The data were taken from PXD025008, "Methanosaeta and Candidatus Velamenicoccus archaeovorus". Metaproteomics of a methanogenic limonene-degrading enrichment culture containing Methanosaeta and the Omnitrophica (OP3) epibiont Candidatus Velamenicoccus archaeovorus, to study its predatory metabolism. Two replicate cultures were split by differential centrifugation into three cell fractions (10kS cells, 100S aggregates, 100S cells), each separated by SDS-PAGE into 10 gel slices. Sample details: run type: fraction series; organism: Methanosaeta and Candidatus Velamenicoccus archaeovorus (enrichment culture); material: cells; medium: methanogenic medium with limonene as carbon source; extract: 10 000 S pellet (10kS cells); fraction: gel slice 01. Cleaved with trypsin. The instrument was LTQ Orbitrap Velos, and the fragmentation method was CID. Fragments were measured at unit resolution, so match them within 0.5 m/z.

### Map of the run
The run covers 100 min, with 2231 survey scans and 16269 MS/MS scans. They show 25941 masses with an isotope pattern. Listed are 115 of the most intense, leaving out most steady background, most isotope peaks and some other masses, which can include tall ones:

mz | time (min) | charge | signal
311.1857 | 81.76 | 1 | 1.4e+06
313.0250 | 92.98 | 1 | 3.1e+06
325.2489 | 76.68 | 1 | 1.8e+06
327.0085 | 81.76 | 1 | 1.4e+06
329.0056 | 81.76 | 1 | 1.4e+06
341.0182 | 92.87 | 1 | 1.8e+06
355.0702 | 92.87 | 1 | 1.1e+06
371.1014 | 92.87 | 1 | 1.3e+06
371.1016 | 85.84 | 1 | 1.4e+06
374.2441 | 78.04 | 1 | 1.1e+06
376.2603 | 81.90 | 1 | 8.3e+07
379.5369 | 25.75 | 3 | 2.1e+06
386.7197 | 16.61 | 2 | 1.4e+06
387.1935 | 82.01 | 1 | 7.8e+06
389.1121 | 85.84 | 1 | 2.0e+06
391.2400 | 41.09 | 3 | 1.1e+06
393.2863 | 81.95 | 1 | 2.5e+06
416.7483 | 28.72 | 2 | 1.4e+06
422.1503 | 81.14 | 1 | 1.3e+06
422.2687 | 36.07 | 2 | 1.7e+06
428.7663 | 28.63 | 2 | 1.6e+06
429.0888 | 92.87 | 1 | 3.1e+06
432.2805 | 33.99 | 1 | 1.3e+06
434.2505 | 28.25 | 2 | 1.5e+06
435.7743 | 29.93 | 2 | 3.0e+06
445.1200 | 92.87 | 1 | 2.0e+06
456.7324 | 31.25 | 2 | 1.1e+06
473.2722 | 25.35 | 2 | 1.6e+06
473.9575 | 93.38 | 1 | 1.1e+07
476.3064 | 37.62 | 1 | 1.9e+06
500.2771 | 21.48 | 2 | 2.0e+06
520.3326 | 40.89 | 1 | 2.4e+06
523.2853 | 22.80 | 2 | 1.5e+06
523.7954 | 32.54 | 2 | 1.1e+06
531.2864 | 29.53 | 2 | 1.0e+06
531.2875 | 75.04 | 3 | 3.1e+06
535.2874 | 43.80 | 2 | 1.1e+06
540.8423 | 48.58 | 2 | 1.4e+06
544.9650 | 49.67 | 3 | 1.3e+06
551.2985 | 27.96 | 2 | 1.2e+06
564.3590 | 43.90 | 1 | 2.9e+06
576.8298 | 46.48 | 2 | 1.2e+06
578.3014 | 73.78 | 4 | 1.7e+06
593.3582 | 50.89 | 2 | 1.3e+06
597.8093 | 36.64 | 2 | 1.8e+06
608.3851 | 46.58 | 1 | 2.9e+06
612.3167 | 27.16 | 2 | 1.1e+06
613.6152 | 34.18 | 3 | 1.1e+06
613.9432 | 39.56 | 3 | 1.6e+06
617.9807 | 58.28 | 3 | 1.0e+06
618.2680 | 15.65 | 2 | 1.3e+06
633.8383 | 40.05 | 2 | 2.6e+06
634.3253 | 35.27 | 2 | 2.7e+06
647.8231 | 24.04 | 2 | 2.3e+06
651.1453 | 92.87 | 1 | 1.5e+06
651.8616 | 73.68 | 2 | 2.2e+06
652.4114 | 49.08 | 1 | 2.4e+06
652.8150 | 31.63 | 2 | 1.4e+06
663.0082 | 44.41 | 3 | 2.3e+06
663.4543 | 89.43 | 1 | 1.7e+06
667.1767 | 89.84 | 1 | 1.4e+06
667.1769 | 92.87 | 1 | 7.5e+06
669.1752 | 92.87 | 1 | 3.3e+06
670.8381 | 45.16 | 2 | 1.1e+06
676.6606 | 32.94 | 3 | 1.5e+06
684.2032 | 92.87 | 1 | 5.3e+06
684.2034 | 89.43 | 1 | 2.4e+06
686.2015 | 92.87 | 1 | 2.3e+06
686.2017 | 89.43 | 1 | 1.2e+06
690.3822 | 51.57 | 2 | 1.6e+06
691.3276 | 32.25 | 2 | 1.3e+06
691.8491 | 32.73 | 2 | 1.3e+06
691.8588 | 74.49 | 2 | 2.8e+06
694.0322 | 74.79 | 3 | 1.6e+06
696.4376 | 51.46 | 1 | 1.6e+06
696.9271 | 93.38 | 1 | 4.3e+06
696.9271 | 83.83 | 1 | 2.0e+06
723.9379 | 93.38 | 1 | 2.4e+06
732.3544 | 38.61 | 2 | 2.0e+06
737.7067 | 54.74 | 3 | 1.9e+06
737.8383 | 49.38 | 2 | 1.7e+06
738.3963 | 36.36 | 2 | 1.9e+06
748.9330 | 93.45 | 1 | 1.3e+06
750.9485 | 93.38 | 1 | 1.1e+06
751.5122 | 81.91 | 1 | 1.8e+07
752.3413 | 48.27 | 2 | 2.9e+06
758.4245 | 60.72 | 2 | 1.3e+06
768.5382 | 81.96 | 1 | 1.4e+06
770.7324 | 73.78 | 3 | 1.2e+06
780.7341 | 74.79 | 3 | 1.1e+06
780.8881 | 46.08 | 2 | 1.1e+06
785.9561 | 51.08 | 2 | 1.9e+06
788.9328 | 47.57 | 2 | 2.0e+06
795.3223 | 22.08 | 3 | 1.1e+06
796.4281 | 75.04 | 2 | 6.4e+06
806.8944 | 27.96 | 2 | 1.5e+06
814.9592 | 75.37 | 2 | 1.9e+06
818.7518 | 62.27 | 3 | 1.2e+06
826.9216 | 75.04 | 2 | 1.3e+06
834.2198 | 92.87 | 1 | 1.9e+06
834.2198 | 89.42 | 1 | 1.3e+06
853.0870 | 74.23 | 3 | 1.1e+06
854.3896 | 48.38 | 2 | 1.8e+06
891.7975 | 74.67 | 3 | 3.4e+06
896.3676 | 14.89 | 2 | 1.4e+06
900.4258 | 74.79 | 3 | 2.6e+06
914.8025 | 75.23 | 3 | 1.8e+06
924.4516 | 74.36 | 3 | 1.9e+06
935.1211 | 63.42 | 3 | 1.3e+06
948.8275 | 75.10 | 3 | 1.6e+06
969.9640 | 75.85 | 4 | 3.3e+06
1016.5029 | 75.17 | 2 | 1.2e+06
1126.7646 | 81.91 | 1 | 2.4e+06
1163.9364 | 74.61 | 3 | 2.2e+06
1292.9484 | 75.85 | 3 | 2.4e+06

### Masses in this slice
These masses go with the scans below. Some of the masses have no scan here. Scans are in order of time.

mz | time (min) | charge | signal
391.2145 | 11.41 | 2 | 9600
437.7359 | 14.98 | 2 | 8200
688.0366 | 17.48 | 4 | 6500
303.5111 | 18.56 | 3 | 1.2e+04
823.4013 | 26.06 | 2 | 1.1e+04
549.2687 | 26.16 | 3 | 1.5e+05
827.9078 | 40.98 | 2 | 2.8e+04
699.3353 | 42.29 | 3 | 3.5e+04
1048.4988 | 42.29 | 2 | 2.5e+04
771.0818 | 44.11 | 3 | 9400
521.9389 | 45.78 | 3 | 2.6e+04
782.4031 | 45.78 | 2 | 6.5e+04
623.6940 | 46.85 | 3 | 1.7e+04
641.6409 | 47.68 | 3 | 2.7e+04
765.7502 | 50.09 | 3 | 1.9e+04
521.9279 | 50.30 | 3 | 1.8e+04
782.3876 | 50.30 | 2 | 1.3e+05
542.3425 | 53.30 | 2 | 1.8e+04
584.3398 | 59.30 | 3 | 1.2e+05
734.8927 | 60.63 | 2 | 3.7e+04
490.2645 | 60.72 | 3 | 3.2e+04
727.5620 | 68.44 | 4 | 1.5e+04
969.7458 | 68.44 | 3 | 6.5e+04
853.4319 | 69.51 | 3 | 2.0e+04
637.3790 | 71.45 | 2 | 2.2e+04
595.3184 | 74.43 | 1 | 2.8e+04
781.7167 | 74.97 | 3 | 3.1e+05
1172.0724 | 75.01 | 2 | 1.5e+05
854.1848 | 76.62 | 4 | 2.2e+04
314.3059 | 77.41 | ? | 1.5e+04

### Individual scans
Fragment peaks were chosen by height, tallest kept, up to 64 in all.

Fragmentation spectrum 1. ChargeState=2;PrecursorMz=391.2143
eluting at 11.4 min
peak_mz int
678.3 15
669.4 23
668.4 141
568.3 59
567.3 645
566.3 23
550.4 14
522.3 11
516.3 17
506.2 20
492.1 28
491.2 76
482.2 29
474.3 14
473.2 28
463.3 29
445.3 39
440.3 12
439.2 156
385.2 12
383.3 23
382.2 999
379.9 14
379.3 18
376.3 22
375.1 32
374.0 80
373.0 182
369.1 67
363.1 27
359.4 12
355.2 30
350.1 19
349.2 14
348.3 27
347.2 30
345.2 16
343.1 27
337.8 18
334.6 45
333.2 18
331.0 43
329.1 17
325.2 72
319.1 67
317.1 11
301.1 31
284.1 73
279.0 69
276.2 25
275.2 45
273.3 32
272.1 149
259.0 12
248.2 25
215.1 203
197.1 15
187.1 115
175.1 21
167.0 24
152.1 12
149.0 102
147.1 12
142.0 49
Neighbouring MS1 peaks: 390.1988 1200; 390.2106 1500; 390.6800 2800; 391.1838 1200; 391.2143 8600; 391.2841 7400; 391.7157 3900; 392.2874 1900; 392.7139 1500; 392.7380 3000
Proposed peptide: no confident match

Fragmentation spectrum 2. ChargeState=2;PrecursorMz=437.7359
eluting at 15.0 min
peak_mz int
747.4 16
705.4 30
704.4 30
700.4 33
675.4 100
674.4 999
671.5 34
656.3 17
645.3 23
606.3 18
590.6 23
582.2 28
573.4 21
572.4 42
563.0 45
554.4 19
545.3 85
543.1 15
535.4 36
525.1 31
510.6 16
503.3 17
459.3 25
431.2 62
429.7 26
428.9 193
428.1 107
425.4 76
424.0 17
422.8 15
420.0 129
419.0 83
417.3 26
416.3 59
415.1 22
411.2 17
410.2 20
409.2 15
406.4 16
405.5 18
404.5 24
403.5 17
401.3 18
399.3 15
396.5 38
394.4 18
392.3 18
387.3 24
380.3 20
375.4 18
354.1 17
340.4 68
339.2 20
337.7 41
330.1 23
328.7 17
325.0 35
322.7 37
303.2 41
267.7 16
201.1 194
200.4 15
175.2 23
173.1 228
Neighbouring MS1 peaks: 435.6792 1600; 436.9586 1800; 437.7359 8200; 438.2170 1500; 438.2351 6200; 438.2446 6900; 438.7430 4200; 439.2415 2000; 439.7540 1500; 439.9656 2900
Proposed peptide: TVEEIQR
Reliability: high
Alternatives: -
Peak identities: 173.1 -> a2, 175.2 -> y1, 201.1 -> b2, 303.2 -> y2, 330.1 -> b3, 337.7 -> y5(2+), 416.3 -> y3, 428.9 -> p-18(2+), 431.2 -> a4, 459.3 -> b4, 545.3 -> y4, 572.4 -> b5, 573.4 -> b5 iso1, 674.4 -> y5, 675.4 -> y5 iso1, 700.4 -> b6

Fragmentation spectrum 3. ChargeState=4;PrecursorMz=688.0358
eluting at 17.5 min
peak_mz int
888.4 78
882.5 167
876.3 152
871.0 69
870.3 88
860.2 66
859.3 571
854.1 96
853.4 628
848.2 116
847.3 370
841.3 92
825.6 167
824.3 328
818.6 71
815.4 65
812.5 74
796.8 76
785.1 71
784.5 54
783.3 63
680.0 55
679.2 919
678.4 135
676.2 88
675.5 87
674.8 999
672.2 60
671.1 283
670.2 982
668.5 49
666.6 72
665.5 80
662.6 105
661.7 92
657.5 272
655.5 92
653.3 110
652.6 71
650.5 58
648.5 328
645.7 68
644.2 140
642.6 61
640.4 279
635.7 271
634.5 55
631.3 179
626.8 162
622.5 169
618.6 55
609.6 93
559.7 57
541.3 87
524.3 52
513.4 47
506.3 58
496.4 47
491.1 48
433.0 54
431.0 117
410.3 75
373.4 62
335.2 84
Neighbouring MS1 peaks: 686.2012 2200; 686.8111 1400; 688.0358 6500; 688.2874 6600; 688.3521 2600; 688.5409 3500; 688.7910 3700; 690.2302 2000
Proposed peptide: unidentified

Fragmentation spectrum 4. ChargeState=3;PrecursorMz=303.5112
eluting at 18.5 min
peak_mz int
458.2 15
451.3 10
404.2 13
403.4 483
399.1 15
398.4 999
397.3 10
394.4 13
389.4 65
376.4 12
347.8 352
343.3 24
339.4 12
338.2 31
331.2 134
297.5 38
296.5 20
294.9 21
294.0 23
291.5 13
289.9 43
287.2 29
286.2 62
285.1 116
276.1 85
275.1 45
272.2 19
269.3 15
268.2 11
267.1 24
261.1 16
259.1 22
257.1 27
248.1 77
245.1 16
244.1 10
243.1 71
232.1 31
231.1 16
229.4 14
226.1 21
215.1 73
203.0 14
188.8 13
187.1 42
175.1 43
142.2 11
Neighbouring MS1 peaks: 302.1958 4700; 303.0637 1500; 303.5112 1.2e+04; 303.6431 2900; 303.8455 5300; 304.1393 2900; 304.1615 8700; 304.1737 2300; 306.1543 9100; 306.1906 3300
Proposed peptide: LTDKLYR
Reliability: very high
Alternatives: -
Peak identities: 175.1 -> y1, 215.1 -> b2, 338.2 -> y2, 347.8 -> y5(2+), 398.4 -> y6(2+)

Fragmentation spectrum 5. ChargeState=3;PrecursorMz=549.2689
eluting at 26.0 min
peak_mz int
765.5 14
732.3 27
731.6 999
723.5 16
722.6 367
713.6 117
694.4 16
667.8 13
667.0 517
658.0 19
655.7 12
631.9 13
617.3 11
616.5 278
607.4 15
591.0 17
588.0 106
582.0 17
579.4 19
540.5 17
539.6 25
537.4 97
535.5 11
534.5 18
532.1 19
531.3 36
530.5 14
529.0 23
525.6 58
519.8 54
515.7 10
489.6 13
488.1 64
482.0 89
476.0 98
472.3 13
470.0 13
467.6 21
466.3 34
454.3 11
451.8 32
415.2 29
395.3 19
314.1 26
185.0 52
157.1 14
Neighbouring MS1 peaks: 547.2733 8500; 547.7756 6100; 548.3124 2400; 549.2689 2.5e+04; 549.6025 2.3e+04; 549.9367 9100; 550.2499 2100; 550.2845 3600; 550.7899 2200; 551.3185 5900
Proposed peptide: ALETGSGQHADIAYGR
Reliability: very high
Alternatives: -
Peak identities: 185.0 -> b2, 314.1 -> b3, 415.2 -> b4, 451.8 -> y8(2+), 466.3 -> y4, 482.0 -> y14-18(3+), 488.1 -> y14(3+), 531.3 -> a6, 588.0 -> y11(2+), 616.5 -> y12(2+) or b7, 667.0 -> y13(2+), 722.6 -> y14-18(2+), 731.6 -> y14(2+)

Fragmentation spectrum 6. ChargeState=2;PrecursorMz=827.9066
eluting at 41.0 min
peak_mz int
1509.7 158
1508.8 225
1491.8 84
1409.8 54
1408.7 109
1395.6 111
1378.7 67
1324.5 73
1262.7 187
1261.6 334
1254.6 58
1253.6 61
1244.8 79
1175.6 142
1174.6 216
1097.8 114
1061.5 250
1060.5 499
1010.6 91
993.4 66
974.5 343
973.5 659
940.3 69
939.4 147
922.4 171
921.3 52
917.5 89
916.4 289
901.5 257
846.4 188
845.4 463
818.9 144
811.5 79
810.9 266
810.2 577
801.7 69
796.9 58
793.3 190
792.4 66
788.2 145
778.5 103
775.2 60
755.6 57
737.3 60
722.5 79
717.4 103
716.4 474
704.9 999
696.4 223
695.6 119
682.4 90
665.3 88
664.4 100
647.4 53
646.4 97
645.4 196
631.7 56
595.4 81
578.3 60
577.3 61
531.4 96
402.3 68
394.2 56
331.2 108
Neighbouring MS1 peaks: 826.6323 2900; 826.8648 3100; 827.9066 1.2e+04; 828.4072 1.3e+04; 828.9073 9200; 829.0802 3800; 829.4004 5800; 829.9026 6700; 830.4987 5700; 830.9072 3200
Proposed peptide: VFFSNSGAEANEAAIK
Reliability: very high
Alternatives: -
Peak identities: 331.2 -> y3, 394.2 -> b3, 402.3 -> y4, 531.4 -> y5, 577.3 -> b5-18, 595.4 -> b5, 645.4 -> y6, 646.4 -> y6 iso1, 664.4 -> b6-18, 682.4 -> b6, 704.9 -> y14(2+), 716.4 -> y7, 717.4 -> y7 iso1, 722.5 -> b7-17, 778.5 -> y15(2+), 792.4 -> b8-18, 793.3 -> b8-17, 810.2 -> b8, 818.9 -> p-18(2+), 845.4 -> y8, 846.4 -> y8 iso1, 916.4 -> y9, 917.5 -> y9 iso1, 921.3 -> b9-18, 922.4 -> b9-17, 939.4 -> b9, 940.3 -> b9 iso1, 973.5 -> y10, 974.5 -> y10 iso1, 993.4 -> b10-17, 1010.6 -> b10, 1060.5 -> y11, 1061.5 -> y11 iso1, 1174.6 -> y12, 1175.6 -> y12 iso1, 1253.6 -> b12, 1254.6 -> b12 iso1, 1261.6 -> y13, 1262.7 -> y13 iso1, 1324.5 -> b13, 1378.7 -> b14-17, 1395.6 -> b14, 1408.7 -> y14, 1409.8 -> y14 iso1, 1508.8 -> b15, 1509.7 -> b15 iso1

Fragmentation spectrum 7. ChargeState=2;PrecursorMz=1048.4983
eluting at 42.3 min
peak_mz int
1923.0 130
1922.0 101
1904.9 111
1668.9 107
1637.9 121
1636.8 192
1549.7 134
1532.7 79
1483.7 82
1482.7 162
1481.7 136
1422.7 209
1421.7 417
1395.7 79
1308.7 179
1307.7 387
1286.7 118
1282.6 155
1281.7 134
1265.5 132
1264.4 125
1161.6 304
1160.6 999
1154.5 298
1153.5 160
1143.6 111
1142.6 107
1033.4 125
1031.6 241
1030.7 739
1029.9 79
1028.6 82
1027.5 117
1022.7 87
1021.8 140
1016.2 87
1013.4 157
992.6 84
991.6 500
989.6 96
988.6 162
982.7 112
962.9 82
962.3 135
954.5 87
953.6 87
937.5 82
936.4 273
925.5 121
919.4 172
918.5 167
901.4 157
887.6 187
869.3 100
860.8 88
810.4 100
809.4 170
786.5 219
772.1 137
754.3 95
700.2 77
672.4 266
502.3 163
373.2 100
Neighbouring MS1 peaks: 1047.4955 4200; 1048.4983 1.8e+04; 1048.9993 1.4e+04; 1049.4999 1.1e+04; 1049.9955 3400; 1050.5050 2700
Proposed peptide: ATGETSQNFN[Deamidated]GTTNGLEVVR
Reliability: high
Alternatives: -
Peak identities: 373.2 -> y3, 502.3 -> y4, 672.4 -> y6, 786.5 -> y7, 869.3 -> y16(2+), 887.6 -> y8, 918.5 -> b9-18, 919.4 -> b9-17, 936.4 -> b9, 937.5 -> b9 iso1, 953.6 -> y18-18(2+), 962.9 -> y18(2+), 988.6 -> y9, 989.6 -> y9 iso1, 1033.4 -> b10-18, 1142.6 -> y11-18, 1143.6 -> y11-17, 1160.6 -> y11, 1161.6 -> y11 iso1, 1282.6 -> a13, 1307.7 -> y12, 1308.7 -> y12 iso1, 1421.7 -> y13, 1422.7 -> y13 iso1, 1481.7 -> b15, 1532.7 -> y14-17, 1549.7 -> y14, 1636.8 -> y15, 1637.9 -> y15 iso1, 1904.9 -> b19-17, 1922.0 -> b19, 1923.0 -> b19 iso1

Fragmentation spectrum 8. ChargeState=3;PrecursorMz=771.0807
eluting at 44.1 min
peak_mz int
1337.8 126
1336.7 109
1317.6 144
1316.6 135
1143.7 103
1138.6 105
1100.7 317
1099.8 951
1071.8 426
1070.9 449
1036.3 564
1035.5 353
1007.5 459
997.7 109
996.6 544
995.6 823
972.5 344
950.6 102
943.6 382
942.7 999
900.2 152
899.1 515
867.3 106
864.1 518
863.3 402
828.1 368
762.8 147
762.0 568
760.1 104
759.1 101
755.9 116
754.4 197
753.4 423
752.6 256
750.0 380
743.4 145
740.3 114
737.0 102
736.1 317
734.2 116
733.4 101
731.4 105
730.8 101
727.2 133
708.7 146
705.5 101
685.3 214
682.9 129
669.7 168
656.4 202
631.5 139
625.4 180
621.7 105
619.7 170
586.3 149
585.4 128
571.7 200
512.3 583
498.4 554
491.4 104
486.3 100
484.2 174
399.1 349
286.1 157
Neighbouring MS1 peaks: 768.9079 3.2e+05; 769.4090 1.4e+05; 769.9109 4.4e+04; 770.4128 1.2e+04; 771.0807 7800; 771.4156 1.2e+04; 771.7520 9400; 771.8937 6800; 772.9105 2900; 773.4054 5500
Proposed peptide: IGAGESAAIATGAVM[Oxidation]PPGADAVIKK
Reliability: very high
Alternatives: -
Peak identities: 491.4 -> y15(3+) or b12-18(2+), 585.4 -> b14(2+), 586.3 -> b7, 621.7 -> y12(2+), 727.2 -> y15-18(2+), 736.1 -> y15(2+), 752.6 -> b9-18, 828.1 -> y17(2+), 899.1 -> y19(2+), 942.7 -> b11 or y20(2+), 995.6 -> y10, 996.6 -> y10 iso1, 1007.5 -> y21(2+), 1070.9 -> b13 or y23(2+), 1099.8 -> y24(2+)

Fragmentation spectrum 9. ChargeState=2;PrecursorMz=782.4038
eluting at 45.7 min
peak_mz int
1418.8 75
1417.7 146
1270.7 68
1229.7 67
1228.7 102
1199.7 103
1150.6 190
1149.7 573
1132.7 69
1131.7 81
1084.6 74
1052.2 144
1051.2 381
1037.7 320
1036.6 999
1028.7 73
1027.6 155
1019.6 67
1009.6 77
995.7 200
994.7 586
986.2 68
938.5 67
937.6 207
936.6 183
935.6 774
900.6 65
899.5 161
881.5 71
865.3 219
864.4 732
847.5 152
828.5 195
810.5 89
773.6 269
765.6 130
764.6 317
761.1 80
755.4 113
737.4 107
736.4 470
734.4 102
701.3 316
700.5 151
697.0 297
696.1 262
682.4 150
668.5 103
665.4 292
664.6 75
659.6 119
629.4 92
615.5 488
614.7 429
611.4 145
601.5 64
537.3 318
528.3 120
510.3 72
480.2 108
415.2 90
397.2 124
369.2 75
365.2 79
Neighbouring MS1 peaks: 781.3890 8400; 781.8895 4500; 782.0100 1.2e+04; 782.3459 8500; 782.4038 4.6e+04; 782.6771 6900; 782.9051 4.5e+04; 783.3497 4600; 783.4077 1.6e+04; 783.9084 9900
Proposed peptide: LDSVLTAQAQGDAFK
Reliability: very high
Alternatives: -
Peak identities: 365.2 -> y3, 397.2 -> b4-18, 415.2 -> b4, 480.2 -> y4, 510.3 -> b5-18, 528.3 -> b5, 537.3 -> y5, 601.5 -> a6, 611.4 -> b6-18, 629.4 -> b6, 659.6 -> y13-18(2+), 665.4 -> y6, 668.5 -> y13(2+), 682.4 -> b7-18, 700.5 -> b7, 736.4 -> y7, 737.4 -> y7 iso1, 773.6 -> p-18(2+), 810.5 -> b8-18, 828.5 -> b8, 847.5 -> y8-17, 864.4 -> y8, 865.3 -> y8 iso1, 881.5 -> b9-18, 899.5 -> b9, 900.6 -> b9 iso1, 935.6 -> y9, 936.6 -> y9 iso1, 1009.6 -> b10-18, 1019.6 -> y10-17, 1027.6 -> b10, 1028.7 -> b10 iso1, 1036.6 -> y10, 1037.7 -> y10 iso1, 1084.6 -> b11, 1131.7 -> y11-18, 1149.7 -> y11, 1150.6 -> y11 iso1, 1199.7 -> b12, 1270.7 -> b13, 1417.7 -> b14, 1418.8 -> b14 iso1

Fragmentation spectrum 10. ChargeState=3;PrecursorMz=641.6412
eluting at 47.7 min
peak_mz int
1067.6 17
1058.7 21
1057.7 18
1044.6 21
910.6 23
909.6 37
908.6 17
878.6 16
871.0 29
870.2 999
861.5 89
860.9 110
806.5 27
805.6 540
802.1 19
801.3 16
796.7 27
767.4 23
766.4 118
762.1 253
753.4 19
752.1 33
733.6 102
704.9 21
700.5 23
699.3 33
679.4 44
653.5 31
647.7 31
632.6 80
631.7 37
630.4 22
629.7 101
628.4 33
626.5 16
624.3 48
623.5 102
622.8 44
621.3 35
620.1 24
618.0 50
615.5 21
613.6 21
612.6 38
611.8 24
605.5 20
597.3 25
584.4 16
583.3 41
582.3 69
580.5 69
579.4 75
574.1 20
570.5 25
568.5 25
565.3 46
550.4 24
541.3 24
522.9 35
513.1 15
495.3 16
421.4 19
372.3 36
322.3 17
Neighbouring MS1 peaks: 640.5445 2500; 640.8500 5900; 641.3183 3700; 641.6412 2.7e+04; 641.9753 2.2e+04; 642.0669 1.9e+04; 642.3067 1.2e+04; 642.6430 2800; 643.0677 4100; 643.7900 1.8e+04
Proposed peptide: ALESGGDERELSEEVFR
Reliability: very high
Alternatives: -
Peak identities: 522.9 -> b10(2+), 550.4 -> y4, 579.4 -> b11(2+), 622.8 -> b12(2+), 679.4 -> y5, 704.9 -> y11(2+), 733.6 -> y12(2+), 762.1 -> y13(2+), 766.4 -> y6, 767.4 -> y6 iso1, 805.6 -> y14(2+), 860.9 -> y15-18(2+), 861.5 -> y7-18 or y15-17(2+), 870.2 -> y15(2+), 1044.6 -> b10

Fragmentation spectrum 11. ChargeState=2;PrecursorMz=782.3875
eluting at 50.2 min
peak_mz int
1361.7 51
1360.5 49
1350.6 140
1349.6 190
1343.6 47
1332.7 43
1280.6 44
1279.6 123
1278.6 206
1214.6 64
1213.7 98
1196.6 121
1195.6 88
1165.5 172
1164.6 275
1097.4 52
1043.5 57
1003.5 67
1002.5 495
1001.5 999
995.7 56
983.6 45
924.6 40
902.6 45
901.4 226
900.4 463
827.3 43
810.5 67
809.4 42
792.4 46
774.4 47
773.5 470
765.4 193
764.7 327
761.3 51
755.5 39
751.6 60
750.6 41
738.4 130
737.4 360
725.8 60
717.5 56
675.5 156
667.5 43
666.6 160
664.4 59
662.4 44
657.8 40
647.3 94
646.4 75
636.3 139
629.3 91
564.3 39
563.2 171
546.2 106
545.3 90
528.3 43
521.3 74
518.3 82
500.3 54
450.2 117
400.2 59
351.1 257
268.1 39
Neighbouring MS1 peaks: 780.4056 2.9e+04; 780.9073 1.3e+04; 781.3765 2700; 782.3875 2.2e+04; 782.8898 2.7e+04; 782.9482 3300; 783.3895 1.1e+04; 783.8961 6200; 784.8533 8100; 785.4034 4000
Proposed peptide: LTANYTYTDAVFGK
Reliability: very high
Alternatives: -
Peak identities: 268.1 -> b3-18, 351.1 -> y3, 400.2 -> b4, 450.2 -> y4, 521.3 -> y5, 545.3 -> b5-18, 546.2 -> b5-17, 563.2 -> b5, 564.3 -> b5 iso1, 636.3 -> y6, 646.4 -> b6-18, 647.3 -> b6-17, 664.4 -> b6, 675.5 -> y12(2+), 725.8 -> y13(2+), 737.4 -> y7, 738.4 -> y7 iso1, 773.5 -> p-18(2+), 809.4 -> b7-18, 810.5 -> b7-17, 827.3 -> b7, 900.4 -> y8, 901.4 -> y8 iso1, 983.6 -> y9-18, 1001.5 -> y9, 1002.5 -> y9 iso1, 1043.5 -> b9, 1097.4 -> b10-17, 1164.6 -> y10, 1165.5 -> y10 iso1, 1195.6 -> b11-18, 1196.6 -> b11-17, 1213.7 -> b11, 1214.6 -> b11 iso1, 1278.6 -> y11, 1279.6 -> y11 iso1, 1343.6 -> b12-17, 1349.6 -> y12, 1350.6 -> y12 iso1, 1360.5 -> b12, 1361.7 -> b12 iso1

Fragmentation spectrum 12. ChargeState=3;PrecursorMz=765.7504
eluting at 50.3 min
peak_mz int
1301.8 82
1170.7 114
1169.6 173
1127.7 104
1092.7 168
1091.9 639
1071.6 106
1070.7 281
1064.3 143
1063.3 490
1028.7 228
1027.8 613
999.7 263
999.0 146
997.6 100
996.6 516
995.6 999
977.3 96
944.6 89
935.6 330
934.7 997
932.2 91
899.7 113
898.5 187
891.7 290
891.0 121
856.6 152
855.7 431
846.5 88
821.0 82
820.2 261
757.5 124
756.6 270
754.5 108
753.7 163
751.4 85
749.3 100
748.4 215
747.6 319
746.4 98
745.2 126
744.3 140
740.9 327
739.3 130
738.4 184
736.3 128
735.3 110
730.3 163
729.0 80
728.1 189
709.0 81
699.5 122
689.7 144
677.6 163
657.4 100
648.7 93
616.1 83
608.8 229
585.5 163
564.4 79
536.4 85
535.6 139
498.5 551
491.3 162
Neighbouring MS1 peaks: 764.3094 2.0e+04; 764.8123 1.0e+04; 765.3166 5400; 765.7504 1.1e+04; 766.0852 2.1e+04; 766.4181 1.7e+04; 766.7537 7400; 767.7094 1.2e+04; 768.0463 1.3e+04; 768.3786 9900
Against scan 8, this peptide measures about 15.99 Da lighter. Recurring here: scan 8's b14(2+) and y10. Shifted by that mass, divided by the ion's charge: that scan's y17(2+) to 820.2, y19(2+) to 891.0, y24(2+) to 1091.9.
Proposed peptide: IGAGESAAIATGAVMPPGADAVIKK
Reliability: very high
Alternatives: -
Peak identities: 491.3 -> b12-18(2+), 498.5 -> y10(2+), 585.5 -> b14(2+), 657.4 -> b8, 677.6 -> y14(2+), 699.5 -> b16(2+), 728.1 -> y15(2+) or y24(3+), 747.6 -> b17(2+), 820.2 -> y17(2+), 855.7 -> y18(2+), 891.0 -> y19(2+), 898.5 -> y9, 899.7 -> y9 iso1, 934.7 -> y20(2+), 995.6 -> y10, 996.6 -> y10 iso1, 999.0 -> y21(2+), 1027.8 -> y22(2+), 1063.3 -> y23(2+), 1091.9 -> y24(2+), 1169.6 -> b14, 1170.7 -> b14 iso1

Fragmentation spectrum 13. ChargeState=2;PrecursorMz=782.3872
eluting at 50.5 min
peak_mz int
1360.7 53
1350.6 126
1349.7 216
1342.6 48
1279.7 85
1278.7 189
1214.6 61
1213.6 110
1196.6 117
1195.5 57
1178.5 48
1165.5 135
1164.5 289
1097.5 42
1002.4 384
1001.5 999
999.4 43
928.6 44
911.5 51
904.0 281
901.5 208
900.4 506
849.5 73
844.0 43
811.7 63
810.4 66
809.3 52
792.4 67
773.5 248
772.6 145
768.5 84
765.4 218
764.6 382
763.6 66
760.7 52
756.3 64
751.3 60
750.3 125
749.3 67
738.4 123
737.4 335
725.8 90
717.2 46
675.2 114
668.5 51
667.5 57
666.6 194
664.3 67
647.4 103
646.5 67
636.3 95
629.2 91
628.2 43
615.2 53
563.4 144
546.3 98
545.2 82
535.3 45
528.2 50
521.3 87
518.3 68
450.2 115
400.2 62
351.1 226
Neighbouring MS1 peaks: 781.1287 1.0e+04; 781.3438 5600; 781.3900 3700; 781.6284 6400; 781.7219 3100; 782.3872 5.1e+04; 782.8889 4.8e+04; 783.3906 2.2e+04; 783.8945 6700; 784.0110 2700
The same precursor as scan 11 and at about the same time. Recurring here: that scan's y6, y7, y8, y9, y10, y11, y12 and y13(2+).
Proposed peptide: LTANYTYTDAVFGK
Reliability: very high
Alternatives: -
Peak identities: 351.1 -> y3, 400.2 -> b4, 450.2 -> y4, 521.3 -> y5, 535.3 -> a5, 545.2 -> b5-18, 546.3 -> b5-17, 563.4 -> b5, 636.3 -> y6, 646.5 -> b6-18, 647.4 -> b6-17, 664.3 -> b6, 725.8 -> y13(2+), 737.4 -> y7, 738.4 -> y7 iso1, 773.5 -> p-18(2+), 809.3 -> b7-18, 810.4 -> b7-17, 900.4 -> y8, 901.5 -> y8 iso1, 911.5 -> b8-17, 928.6 -> b8, 1001.5 -> y9, 1002.4 -> y9 iso1, 1097.5 -> b10-17, 1164.5 -> y10, 1165.5 -> y10 iso1, 1195.5 -> b11-18, 1196.6 -> b11-17, 1213.6 -> b11, 1214.6 -> b11 iso1, 1278.7 -> y11, 1279.7 -> y11 iso1, 1342.6 -> b12-18, 1349.7 -> y12, 1350.6 -> y12 iso1, 1360.7 -> b12

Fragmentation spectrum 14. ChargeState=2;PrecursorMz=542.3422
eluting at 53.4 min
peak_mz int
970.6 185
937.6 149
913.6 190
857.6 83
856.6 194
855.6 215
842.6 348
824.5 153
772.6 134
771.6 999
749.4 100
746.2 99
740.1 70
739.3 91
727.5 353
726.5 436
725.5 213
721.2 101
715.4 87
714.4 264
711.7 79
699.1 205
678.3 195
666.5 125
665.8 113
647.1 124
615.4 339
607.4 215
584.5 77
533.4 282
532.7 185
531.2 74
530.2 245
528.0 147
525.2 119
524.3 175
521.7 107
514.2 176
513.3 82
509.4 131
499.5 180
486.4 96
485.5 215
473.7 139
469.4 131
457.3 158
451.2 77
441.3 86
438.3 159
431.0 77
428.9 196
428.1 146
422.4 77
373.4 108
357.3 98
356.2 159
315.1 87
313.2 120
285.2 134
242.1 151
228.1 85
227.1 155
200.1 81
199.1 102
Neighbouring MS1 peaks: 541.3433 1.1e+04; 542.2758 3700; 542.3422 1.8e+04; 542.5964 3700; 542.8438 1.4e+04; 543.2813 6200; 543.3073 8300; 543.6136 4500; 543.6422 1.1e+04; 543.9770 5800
Proposed peptide: LGAAGVELLIK
Reliability: very high
Alternatives: -
Peak identities: 242.1 -> b3, 285.2 -> a4, 313.2 -> b4, 373.4 -> y3, 451.2 -> b6-18, 457.3 -> y9(2+), 469.4 -> b6 or y4-17, 486.4 -> y4, 533.4 -> p-18(2+), 615.4 -> y5, 714.4 -> y6, 715.4 -> y6 iso1, 771.6 -> y7, 772.6 -> y7 iso1, 824.5 -> b9, 842.6 -> y8, 913.6 -> y9, 937.6 -> b10, 970.6 -> y10

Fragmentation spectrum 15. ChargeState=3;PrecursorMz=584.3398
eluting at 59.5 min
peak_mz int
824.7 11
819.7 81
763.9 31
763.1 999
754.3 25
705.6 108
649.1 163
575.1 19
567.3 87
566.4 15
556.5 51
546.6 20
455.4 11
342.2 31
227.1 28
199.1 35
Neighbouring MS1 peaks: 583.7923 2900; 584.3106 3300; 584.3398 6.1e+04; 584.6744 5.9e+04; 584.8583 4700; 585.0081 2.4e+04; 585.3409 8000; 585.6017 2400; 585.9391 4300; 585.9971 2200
Proposed peptide: LLDLNAPEIIIRNEK
Reliability: high
Alternatives: -
Peak identities: 199.1 -> a2, 227.1 -> b2, 342.2 -> b3, 455.4 -> b4, 556.5 -> y9(2+), 649.1 -> y11(2+), 705.6 -> y12(2+), 763.1 -> y13(2+), 819.7 -> y14(2+)

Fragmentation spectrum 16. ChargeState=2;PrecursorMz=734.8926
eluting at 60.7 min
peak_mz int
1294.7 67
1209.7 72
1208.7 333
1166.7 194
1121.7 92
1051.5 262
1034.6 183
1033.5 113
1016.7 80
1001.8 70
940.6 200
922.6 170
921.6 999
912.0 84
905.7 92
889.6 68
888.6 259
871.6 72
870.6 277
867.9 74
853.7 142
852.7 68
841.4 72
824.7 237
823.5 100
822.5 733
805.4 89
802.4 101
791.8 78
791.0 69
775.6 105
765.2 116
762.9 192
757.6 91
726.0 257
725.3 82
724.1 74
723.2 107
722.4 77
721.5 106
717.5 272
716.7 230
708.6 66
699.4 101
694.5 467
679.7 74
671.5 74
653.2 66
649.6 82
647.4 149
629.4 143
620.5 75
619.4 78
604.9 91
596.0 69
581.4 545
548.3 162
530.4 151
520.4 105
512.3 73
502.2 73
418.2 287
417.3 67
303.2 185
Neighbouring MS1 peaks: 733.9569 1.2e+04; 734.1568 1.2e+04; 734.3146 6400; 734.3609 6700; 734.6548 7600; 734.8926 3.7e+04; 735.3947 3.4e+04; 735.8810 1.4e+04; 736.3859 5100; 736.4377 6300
Proposed peptide: IFSSIVQLYDQR
Reliability: very high
Alternatives: -
Peak identities: 303.2 -> y2, 417.3 -> b4-18, 418.2 -> y3, 520.4 -> a5, 530.4 -> b5-18, 548.3 -> b5, 581.4 -> y4, 596.0 -> y10-18(2+), 604.9 -> y10(2+), 619.4 -> a6, 629.4 -> b6-18, 647.4 -> b6, 694.5 -> y5, 726.0 -> p-18(2+), 775.6 -> b7, 805.4 -> y6-17, 822.5 -> y6, 823.5 -> y6 iso1, 870.6 -> b8-18, 888.6 -> b8, 889.6 -> b8 iso1, 921.6 -> y7, 922.6 -> y7 iso1, 1016.7 -> y8-18, 1034.6 -> y8, 1051.5 -> b9, 1121.7 -> y9, 1166.7 -> b10, 1208.7 -> y10, 1209.7 -> y10 iso1, 1294.7 -> b11

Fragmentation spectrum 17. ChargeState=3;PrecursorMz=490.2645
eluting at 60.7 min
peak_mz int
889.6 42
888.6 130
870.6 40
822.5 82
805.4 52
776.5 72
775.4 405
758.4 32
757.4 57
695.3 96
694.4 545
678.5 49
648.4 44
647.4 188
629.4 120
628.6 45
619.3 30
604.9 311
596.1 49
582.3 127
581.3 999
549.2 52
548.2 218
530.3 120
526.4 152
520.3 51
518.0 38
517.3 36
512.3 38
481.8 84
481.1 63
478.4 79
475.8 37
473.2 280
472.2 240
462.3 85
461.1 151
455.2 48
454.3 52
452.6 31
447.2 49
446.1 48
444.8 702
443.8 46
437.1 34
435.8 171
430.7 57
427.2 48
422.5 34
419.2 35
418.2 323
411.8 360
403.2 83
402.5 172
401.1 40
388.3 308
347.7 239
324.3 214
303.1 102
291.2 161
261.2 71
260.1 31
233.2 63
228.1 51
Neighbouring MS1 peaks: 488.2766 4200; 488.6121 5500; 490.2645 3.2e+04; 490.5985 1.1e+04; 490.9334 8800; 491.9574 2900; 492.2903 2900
Same neutral mass as scan 16, in a different charge state and at about the same time. Recurring here: that scan's b7, b8, y2, y3, y4, y5, y6 and y10(2+).
Proposed peptide: IFSSIVQLYDQR
Reliability: very high
Alternatives: -
Peak identities: 233.2 -> a2, 261.2 -> b2, 291.2 -> y4(2+), 303.1 -> y2, 324.3 -> b6(2+), 347.7 -> y5(2+), 388.3 -> b7(2+), 411.8 -> y6(2+), 418.2 -> y3, 419.2 -> y3 iso1, 435.8 -> b8-18(2+), 444.8 -> b8(2+), 461.1 -> y7(2+), 520.3 -> a5, 526.4 -> b9(2+), 530.3 -> b5-18, 548.2 -> b5, 549.2 -> b5 iso1, 581.3 -> y4, 582.3 -> y4 iso1, 604.9 -> y10(2+), 629.4 -> b6-18, 647.4 -> b6, 648.4 -> b6 iso1, 678.5 -> y11(2+), 694.4 -> y5, 695.3 -> y5 iso1, 757.4 -> b7-18, 775.4 -> b7, 776.5 -> b7 iso1, 822.5 -> y6, 888.6 -> b8, 889.6 -> b8 iso1

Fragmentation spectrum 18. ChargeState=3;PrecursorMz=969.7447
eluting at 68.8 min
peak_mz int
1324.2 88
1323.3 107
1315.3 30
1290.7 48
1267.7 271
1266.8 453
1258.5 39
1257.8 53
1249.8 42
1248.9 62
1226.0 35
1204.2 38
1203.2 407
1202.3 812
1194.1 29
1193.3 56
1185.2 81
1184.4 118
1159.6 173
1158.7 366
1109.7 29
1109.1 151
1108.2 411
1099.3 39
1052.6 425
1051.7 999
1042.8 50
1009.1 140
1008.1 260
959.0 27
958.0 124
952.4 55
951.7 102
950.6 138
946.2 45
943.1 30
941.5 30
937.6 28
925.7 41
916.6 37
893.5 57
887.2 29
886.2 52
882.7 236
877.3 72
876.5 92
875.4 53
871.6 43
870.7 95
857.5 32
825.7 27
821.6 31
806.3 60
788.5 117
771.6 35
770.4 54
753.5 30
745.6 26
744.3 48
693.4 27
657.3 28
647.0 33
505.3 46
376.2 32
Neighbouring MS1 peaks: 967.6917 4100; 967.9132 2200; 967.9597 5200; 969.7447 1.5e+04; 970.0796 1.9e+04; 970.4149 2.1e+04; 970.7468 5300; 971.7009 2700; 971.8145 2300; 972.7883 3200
Proposed peptide: DFLESTLSDEEYWDESHAAQESYR
Reliability: very high
Alternatives: -
Peak identities: 376.2 -> b3, 505.3 -> b4, 693.4 -> b6, 753.5 -> y6, 788.5 -> b7-18, 821.6 -> y13(2+), 875.4 -> b8-18, 882.7 -> y22(3+), 893.5 -> b8, 950.6 -> y15(2+), 1008.1 -> y16(2+), 1051.7 -> y17(2+), 1108.2 -> y18(2+), 1158.7 -> y19(2+), 1202.3 -> y20(2+), 1266.8 -> y21(2+), 1323.3 -> y22(2+)

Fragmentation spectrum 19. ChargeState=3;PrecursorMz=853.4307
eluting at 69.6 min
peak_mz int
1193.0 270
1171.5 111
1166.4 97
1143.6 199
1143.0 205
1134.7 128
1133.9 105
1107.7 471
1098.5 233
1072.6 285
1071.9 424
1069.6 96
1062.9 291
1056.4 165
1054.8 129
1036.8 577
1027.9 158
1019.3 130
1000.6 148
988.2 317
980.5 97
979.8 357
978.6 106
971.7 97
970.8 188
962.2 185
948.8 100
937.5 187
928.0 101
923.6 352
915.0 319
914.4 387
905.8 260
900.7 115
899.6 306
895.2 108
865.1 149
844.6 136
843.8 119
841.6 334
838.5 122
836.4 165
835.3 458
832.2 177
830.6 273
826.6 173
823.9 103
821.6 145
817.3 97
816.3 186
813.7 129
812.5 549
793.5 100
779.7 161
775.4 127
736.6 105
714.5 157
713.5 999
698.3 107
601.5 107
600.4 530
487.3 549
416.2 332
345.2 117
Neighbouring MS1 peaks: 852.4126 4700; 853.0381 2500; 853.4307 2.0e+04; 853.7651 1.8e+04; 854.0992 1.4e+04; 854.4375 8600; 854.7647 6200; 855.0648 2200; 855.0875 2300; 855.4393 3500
Proposed peptide: SEM[Oxidation]GYTDQKPLEYTSVILAAAVR
Reliability: very high
Alternatives: -
Peak identities: 345.2 -> y3, 416.2 -> y4, 487.3 -> y5, 600.4 -> y6, 601.5 -> y6 iso1, 698.3 -> b12(2+), 713.5 -> y7, 714.5 -> y7 iso1, 779.7 -> b13(2+), 812.5 -> y8, 813.7 -> y8 iso1, 816.3 -> y15(2+), 821.6 -> b14-18(2+), 830.6 -> b14(2+), 865.1 -> b15-18(2+), 899.6 -> y9, 900.7 -> y9 iso1, 923.6 -> b16(2+), 937.5 -> y17(2+), 979.8 -> b17(2+), 988.2 -> y18(2+), 1000.6 -> y10, 1036.8 -> b18(2+), 1056.4 -> b9, 1069.6 -> y19(2+), 1071.9 -> b19(2+), 1098.5 -> y20(2+) or b20-18(2+), 1107.7 -> b20(2+), 1143.0 -> b21(2+), 1171.5 -> y21(2+), 1193.0 -> b22(2+)

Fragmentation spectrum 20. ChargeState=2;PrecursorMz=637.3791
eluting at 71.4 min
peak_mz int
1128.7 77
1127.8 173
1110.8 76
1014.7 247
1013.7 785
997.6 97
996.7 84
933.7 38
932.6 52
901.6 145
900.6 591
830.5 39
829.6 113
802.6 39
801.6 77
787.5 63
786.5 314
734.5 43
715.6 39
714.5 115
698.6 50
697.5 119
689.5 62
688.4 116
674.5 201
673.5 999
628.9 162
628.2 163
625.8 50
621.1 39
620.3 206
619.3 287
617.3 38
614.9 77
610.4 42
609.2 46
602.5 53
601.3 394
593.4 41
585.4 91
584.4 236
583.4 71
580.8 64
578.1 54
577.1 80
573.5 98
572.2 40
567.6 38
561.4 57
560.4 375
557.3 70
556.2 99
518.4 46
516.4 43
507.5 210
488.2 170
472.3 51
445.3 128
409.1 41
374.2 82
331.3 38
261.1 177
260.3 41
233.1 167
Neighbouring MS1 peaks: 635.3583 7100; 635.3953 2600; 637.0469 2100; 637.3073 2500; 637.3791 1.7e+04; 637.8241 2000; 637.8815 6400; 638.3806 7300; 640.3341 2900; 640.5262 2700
Proposed peptide: LFLNLIDNAIK
Reliability: very high
Alternatives: -
Peak identities: 233.1 -> a2, 260.3 -> y2, 261.1 -> b2, 331.3 -> y3, 374.2 -> b3, 445.3 -> y4, 488.2 -> b4, 507.5 -> y9(2+), 560.4 -> y5, 561.4 -> y5 iso1, 573.5 -> a5, 583.4 -> b5-18, 584.4 -> b5-17, 585.4 -> b5-17 iso1, 601.3 -> b5, 602.5 -> b5 iso1, 673.5 -> y6, 674.5 -> y6 iso1, 697.5 -> b6-17, 698.6 -> b6-17 iso1, 714.5 -> b6, 715.6 -> b6 iso1, 786.5 -> y7, 787.5 -> y7 iso1, 801.6 -> a7, 829.6 -> b7, 830.5 -> b7 iso1, 900.6 -> y8, 901.6 -> y8 iso1, 996.7 -> b9-18 or y9-17, 997.6 -> b9-17, 1013.7 -> y9, 1014.7 -> b9, 1110.8 -> b10-17, 1127.8 -> b10, 1128.7 -> b10 iso1

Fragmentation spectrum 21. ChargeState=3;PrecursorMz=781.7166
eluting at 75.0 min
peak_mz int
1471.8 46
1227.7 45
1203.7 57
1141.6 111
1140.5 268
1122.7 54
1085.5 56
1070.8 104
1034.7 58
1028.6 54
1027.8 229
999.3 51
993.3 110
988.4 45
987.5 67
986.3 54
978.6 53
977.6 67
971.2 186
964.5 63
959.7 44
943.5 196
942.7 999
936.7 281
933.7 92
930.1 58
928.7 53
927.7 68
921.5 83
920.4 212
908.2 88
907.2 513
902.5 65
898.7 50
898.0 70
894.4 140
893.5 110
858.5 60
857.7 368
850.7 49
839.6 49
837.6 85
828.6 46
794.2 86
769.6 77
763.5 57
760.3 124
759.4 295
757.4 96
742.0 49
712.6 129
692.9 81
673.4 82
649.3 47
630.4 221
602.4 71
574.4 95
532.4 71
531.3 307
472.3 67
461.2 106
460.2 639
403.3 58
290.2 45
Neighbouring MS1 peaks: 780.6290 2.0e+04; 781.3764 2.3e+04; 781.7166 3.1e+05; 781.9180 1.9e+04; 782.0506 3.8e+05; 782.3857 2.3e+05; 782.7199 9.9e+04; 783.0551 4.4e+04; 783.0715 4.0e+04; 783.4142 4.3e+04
Proposed peptide: ASSLIGDLYGYSEDIEVAGLDR
Reliability: very high
Alternatives: -
Peak identities: 290.2 -> y2, 403.3 -> y3, 460.2 -> y4, 461.2 -> y4 iso1, 472.3 -> b5, 531.3 -> y5, 532.4 -> y5 iso1, 602.4 -> y11(2+), 630.4 -> y6, 712.6 -> y13(2+), 757.4 -> b8, 759.4 -> y7, 760.3 -> y7 iso1, 794.2 -> y14(2+), 850.7 -> y15(2+), 857.7 -> b16(2+), 898.0 -> b17-18(2+), 902.5 -> b9-18, 907.2 -> b17(2+), 920.4 -> b9, 921.5 -> b9 iso1, 933.7 -> b18-18(2+), 936.7 -> y17(2+), 942.7 -> b18(2+), 971.2 -> b19(2+), 977.6 -> b10, 978.6 -> b10 iso1, 987.5 -> y9, 988.4 -> y9 iso1, 993.3 -> y18(2+), 1027.8 -> b20(2+), 1140.5 -> b11, 1141.6 -> b11 iso1, 1203.7 -> y11, 1227.7 -> b12, 1471.8 -> b14

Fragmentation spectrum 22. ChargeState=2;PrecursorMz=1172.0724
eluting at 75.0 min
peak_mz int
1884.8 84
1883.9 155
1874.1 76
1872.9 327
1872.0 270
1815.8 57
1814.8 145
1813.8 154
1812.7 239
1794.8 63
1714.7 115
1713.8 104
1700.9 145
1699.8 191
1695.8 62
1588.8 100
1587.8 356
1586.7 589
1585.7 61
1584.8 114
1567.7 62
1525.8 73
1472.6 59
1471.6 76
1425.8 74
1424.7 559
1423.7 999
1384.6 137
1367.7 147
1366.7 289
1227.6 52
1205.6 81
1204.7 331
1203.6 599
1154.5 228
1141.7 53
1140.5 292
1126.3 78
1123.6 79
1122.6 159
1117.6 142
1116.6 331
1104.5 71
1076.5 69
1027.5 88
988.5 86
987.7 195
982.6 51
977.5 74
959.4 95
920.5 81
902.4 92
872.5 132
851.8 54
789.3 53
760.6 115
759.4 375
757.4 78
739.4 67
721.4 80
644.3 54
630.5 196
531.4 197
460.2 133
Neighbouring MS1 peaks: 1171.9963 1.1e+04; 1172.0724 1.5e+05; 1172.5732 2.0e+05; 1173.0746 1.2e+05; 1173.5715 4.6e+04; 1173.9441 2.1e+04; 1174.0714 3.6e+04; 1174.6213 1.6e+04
The same neutral mass as scan 21, in a different charge state and at about the same time. The peaks in common include that scan's b12, b14, y4, y5, y6, y7, y9 and y11.
Proposed peptide: ASSLIGDLYGYSEDIEVAGLDR
Reliability: very high
Alternatives: -
Peak identities: 460.2 -> y4, 531.4 -> y5, 630.5 -> y6, 644.3 -> b7, 739.4 -> b8-18, 757.4 -> b8, 759.4 -> y7, 760.6 -> y7 iso1, 872.5 -> y8, 902.4 -> b9-18, 920.5 -> b9, 959.4 -> b10-18, 977.5 -> b10, 987.7 -> y9, 988.5 -> y9 iso1, 1116.6 -> y10, 1117.6 -> y10 iso1, 1122.6 -> b11-18, 1140.5 -> b11, 1203.6 -> y11, 1204.7 -> y11 iso1, 1227.6 -> b12, 1366.7 -> y12, 1367.7 -> y12 iso1, 1423.7 -> y13, 1424.7 -> y13 iso1, 1471.6 -> b14, 1472.6 -> b14 iso1, 1567.7 -> b15-17, 1584.8 -> b15, 1585.7 -> b15 iso1, 1586.7 -> y14, 1587.8 -> y14 iso1, 1695.8 -> b16-18, 1699.8 -> y15, 1700.9 -> y15 iso1, 1713.8 -> b16, 1714.7 -> b16 iso1, 1794.8 -> b17-18, 1812.7 -> b17, 1813.8 -> b17 iso1, 1814.8 -> y16, 1815.8 -> y16 iso1, 1872.0 -> y17, 1872.9 -> y17 iso1, 1883.9 -> b18, 1884.8 -> b18 iso1

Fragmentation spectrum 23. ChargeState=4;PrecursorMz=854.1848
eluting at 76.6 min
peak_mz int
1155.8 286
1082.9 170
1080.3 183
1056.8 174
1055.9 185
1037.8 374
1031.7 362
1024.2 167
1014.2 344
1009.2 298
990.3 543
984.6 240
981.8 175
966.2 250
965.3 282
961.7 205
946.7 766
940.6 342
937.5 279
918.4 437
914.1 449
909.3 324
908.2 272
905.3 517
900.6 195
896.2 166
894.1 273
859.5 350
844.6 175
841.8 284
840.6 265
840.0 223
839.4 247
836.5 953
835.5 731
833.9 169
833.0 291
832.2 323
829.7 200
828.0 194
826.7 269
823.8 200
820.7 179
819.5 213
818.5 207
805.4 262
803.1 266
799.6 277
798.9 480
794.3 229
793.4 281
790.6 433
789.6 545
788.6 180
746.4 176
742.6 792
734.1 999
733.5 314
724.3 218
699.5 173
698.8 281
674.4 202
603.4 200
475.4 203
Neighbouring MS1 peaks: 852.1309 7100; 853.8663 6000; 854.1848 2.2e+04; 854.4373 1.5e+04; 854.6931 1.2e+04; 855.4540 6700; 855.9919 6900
Proposed peptide: DLDTMSAALNAAEMGILVLSTVHTVNAAQTAQR picked at isotope +1
Reliability: very high
Alternatives: -
Peak identities: 475.4 -> y4, 603.4 -> y5, 674.4 -> y6, 734.1 -> b7, 742.6 -> y14(2+), 798.9 -> y15(2+), 803.1 -> b16(2+), 805.4 -> b8, 859.5 -> y8, 905.3 -> y17(2+), 909.3 -> b18(2+), 918.4 -> b9, 946.7 -> y28(3+), 961.7 -> y18(2+), 990.3 -> y19(2+), 1009.2 -> b20(2+), 1055.9 -> y20(2+), 1155.8 -> y22(2+)

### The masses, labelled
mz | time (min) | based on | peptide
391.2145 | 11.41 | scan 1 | unknown
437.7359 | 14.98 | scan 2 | TVEEIQR
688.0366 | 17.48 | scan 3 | unknown
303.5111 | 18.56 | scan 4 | LTDKLYR
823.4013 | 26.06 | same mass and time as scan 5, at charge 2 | ALETGSGQHADIAYGR
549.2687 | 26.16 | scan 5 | ALETGSGQHADIAYGR
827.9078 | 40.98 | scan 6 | VFFSNSGAEANEAAIK
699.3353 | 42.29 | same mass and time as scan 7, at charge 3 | ATGETSQNFN[Deamidated]GTTNGLEVVR
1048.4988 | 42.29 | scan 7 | ATGETSQNFN[Deamidated]GTTNGLEVVR
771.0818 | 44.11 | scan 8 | IGAGESAAIATGAVM[Oxidation]PPGADAVIKK
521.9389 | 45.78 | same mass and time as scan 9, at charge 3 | LDSVLTAQAQGDAFK
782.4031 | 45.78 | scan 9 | LDSVLTAQAQGDAFK
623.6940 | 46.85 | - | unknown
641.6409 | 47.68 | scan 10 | ALESGGDERELSEEVFR
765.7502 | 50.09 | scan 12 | IGAGESAAIATGAVMPPGADAVIKK
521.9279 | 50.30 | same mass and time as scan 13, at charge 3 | LTANYTYTDAVFGK
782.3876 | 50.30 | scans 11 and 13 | LTANYTYTDAVFGK
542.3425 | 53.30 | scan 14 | LGAAGVELLIK
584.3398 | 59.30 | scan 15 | LLDLNAPEIIIRNEK
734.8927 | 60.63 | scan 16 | IFSSIVQLYDQR
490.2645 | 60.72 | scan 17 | IFSSIVQLYDQR
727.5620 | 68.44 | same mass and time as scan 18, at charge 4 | DFLESTLSDEEYWDESHAAQESYR
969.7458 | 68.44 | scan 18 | DFLESTLSDEEYWDESHAAQESYR
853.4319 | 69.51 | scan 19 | SEM[Oxidation]GYTDQKPLEYTSVILAAAVR
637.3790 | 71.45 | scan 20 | LFLNLIDNAIK
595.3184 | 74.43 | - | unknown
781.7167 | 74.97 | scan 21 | ASSLIGDLYGYSEDIEVAGLDR
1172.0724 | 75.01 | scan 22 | ASSLIGDLYGYSEDIEVAGLDR
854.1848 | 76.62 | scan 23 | DLDTMSAALNAAEMGILVLSTVHTVNAAQTAQR picked at isotope +1
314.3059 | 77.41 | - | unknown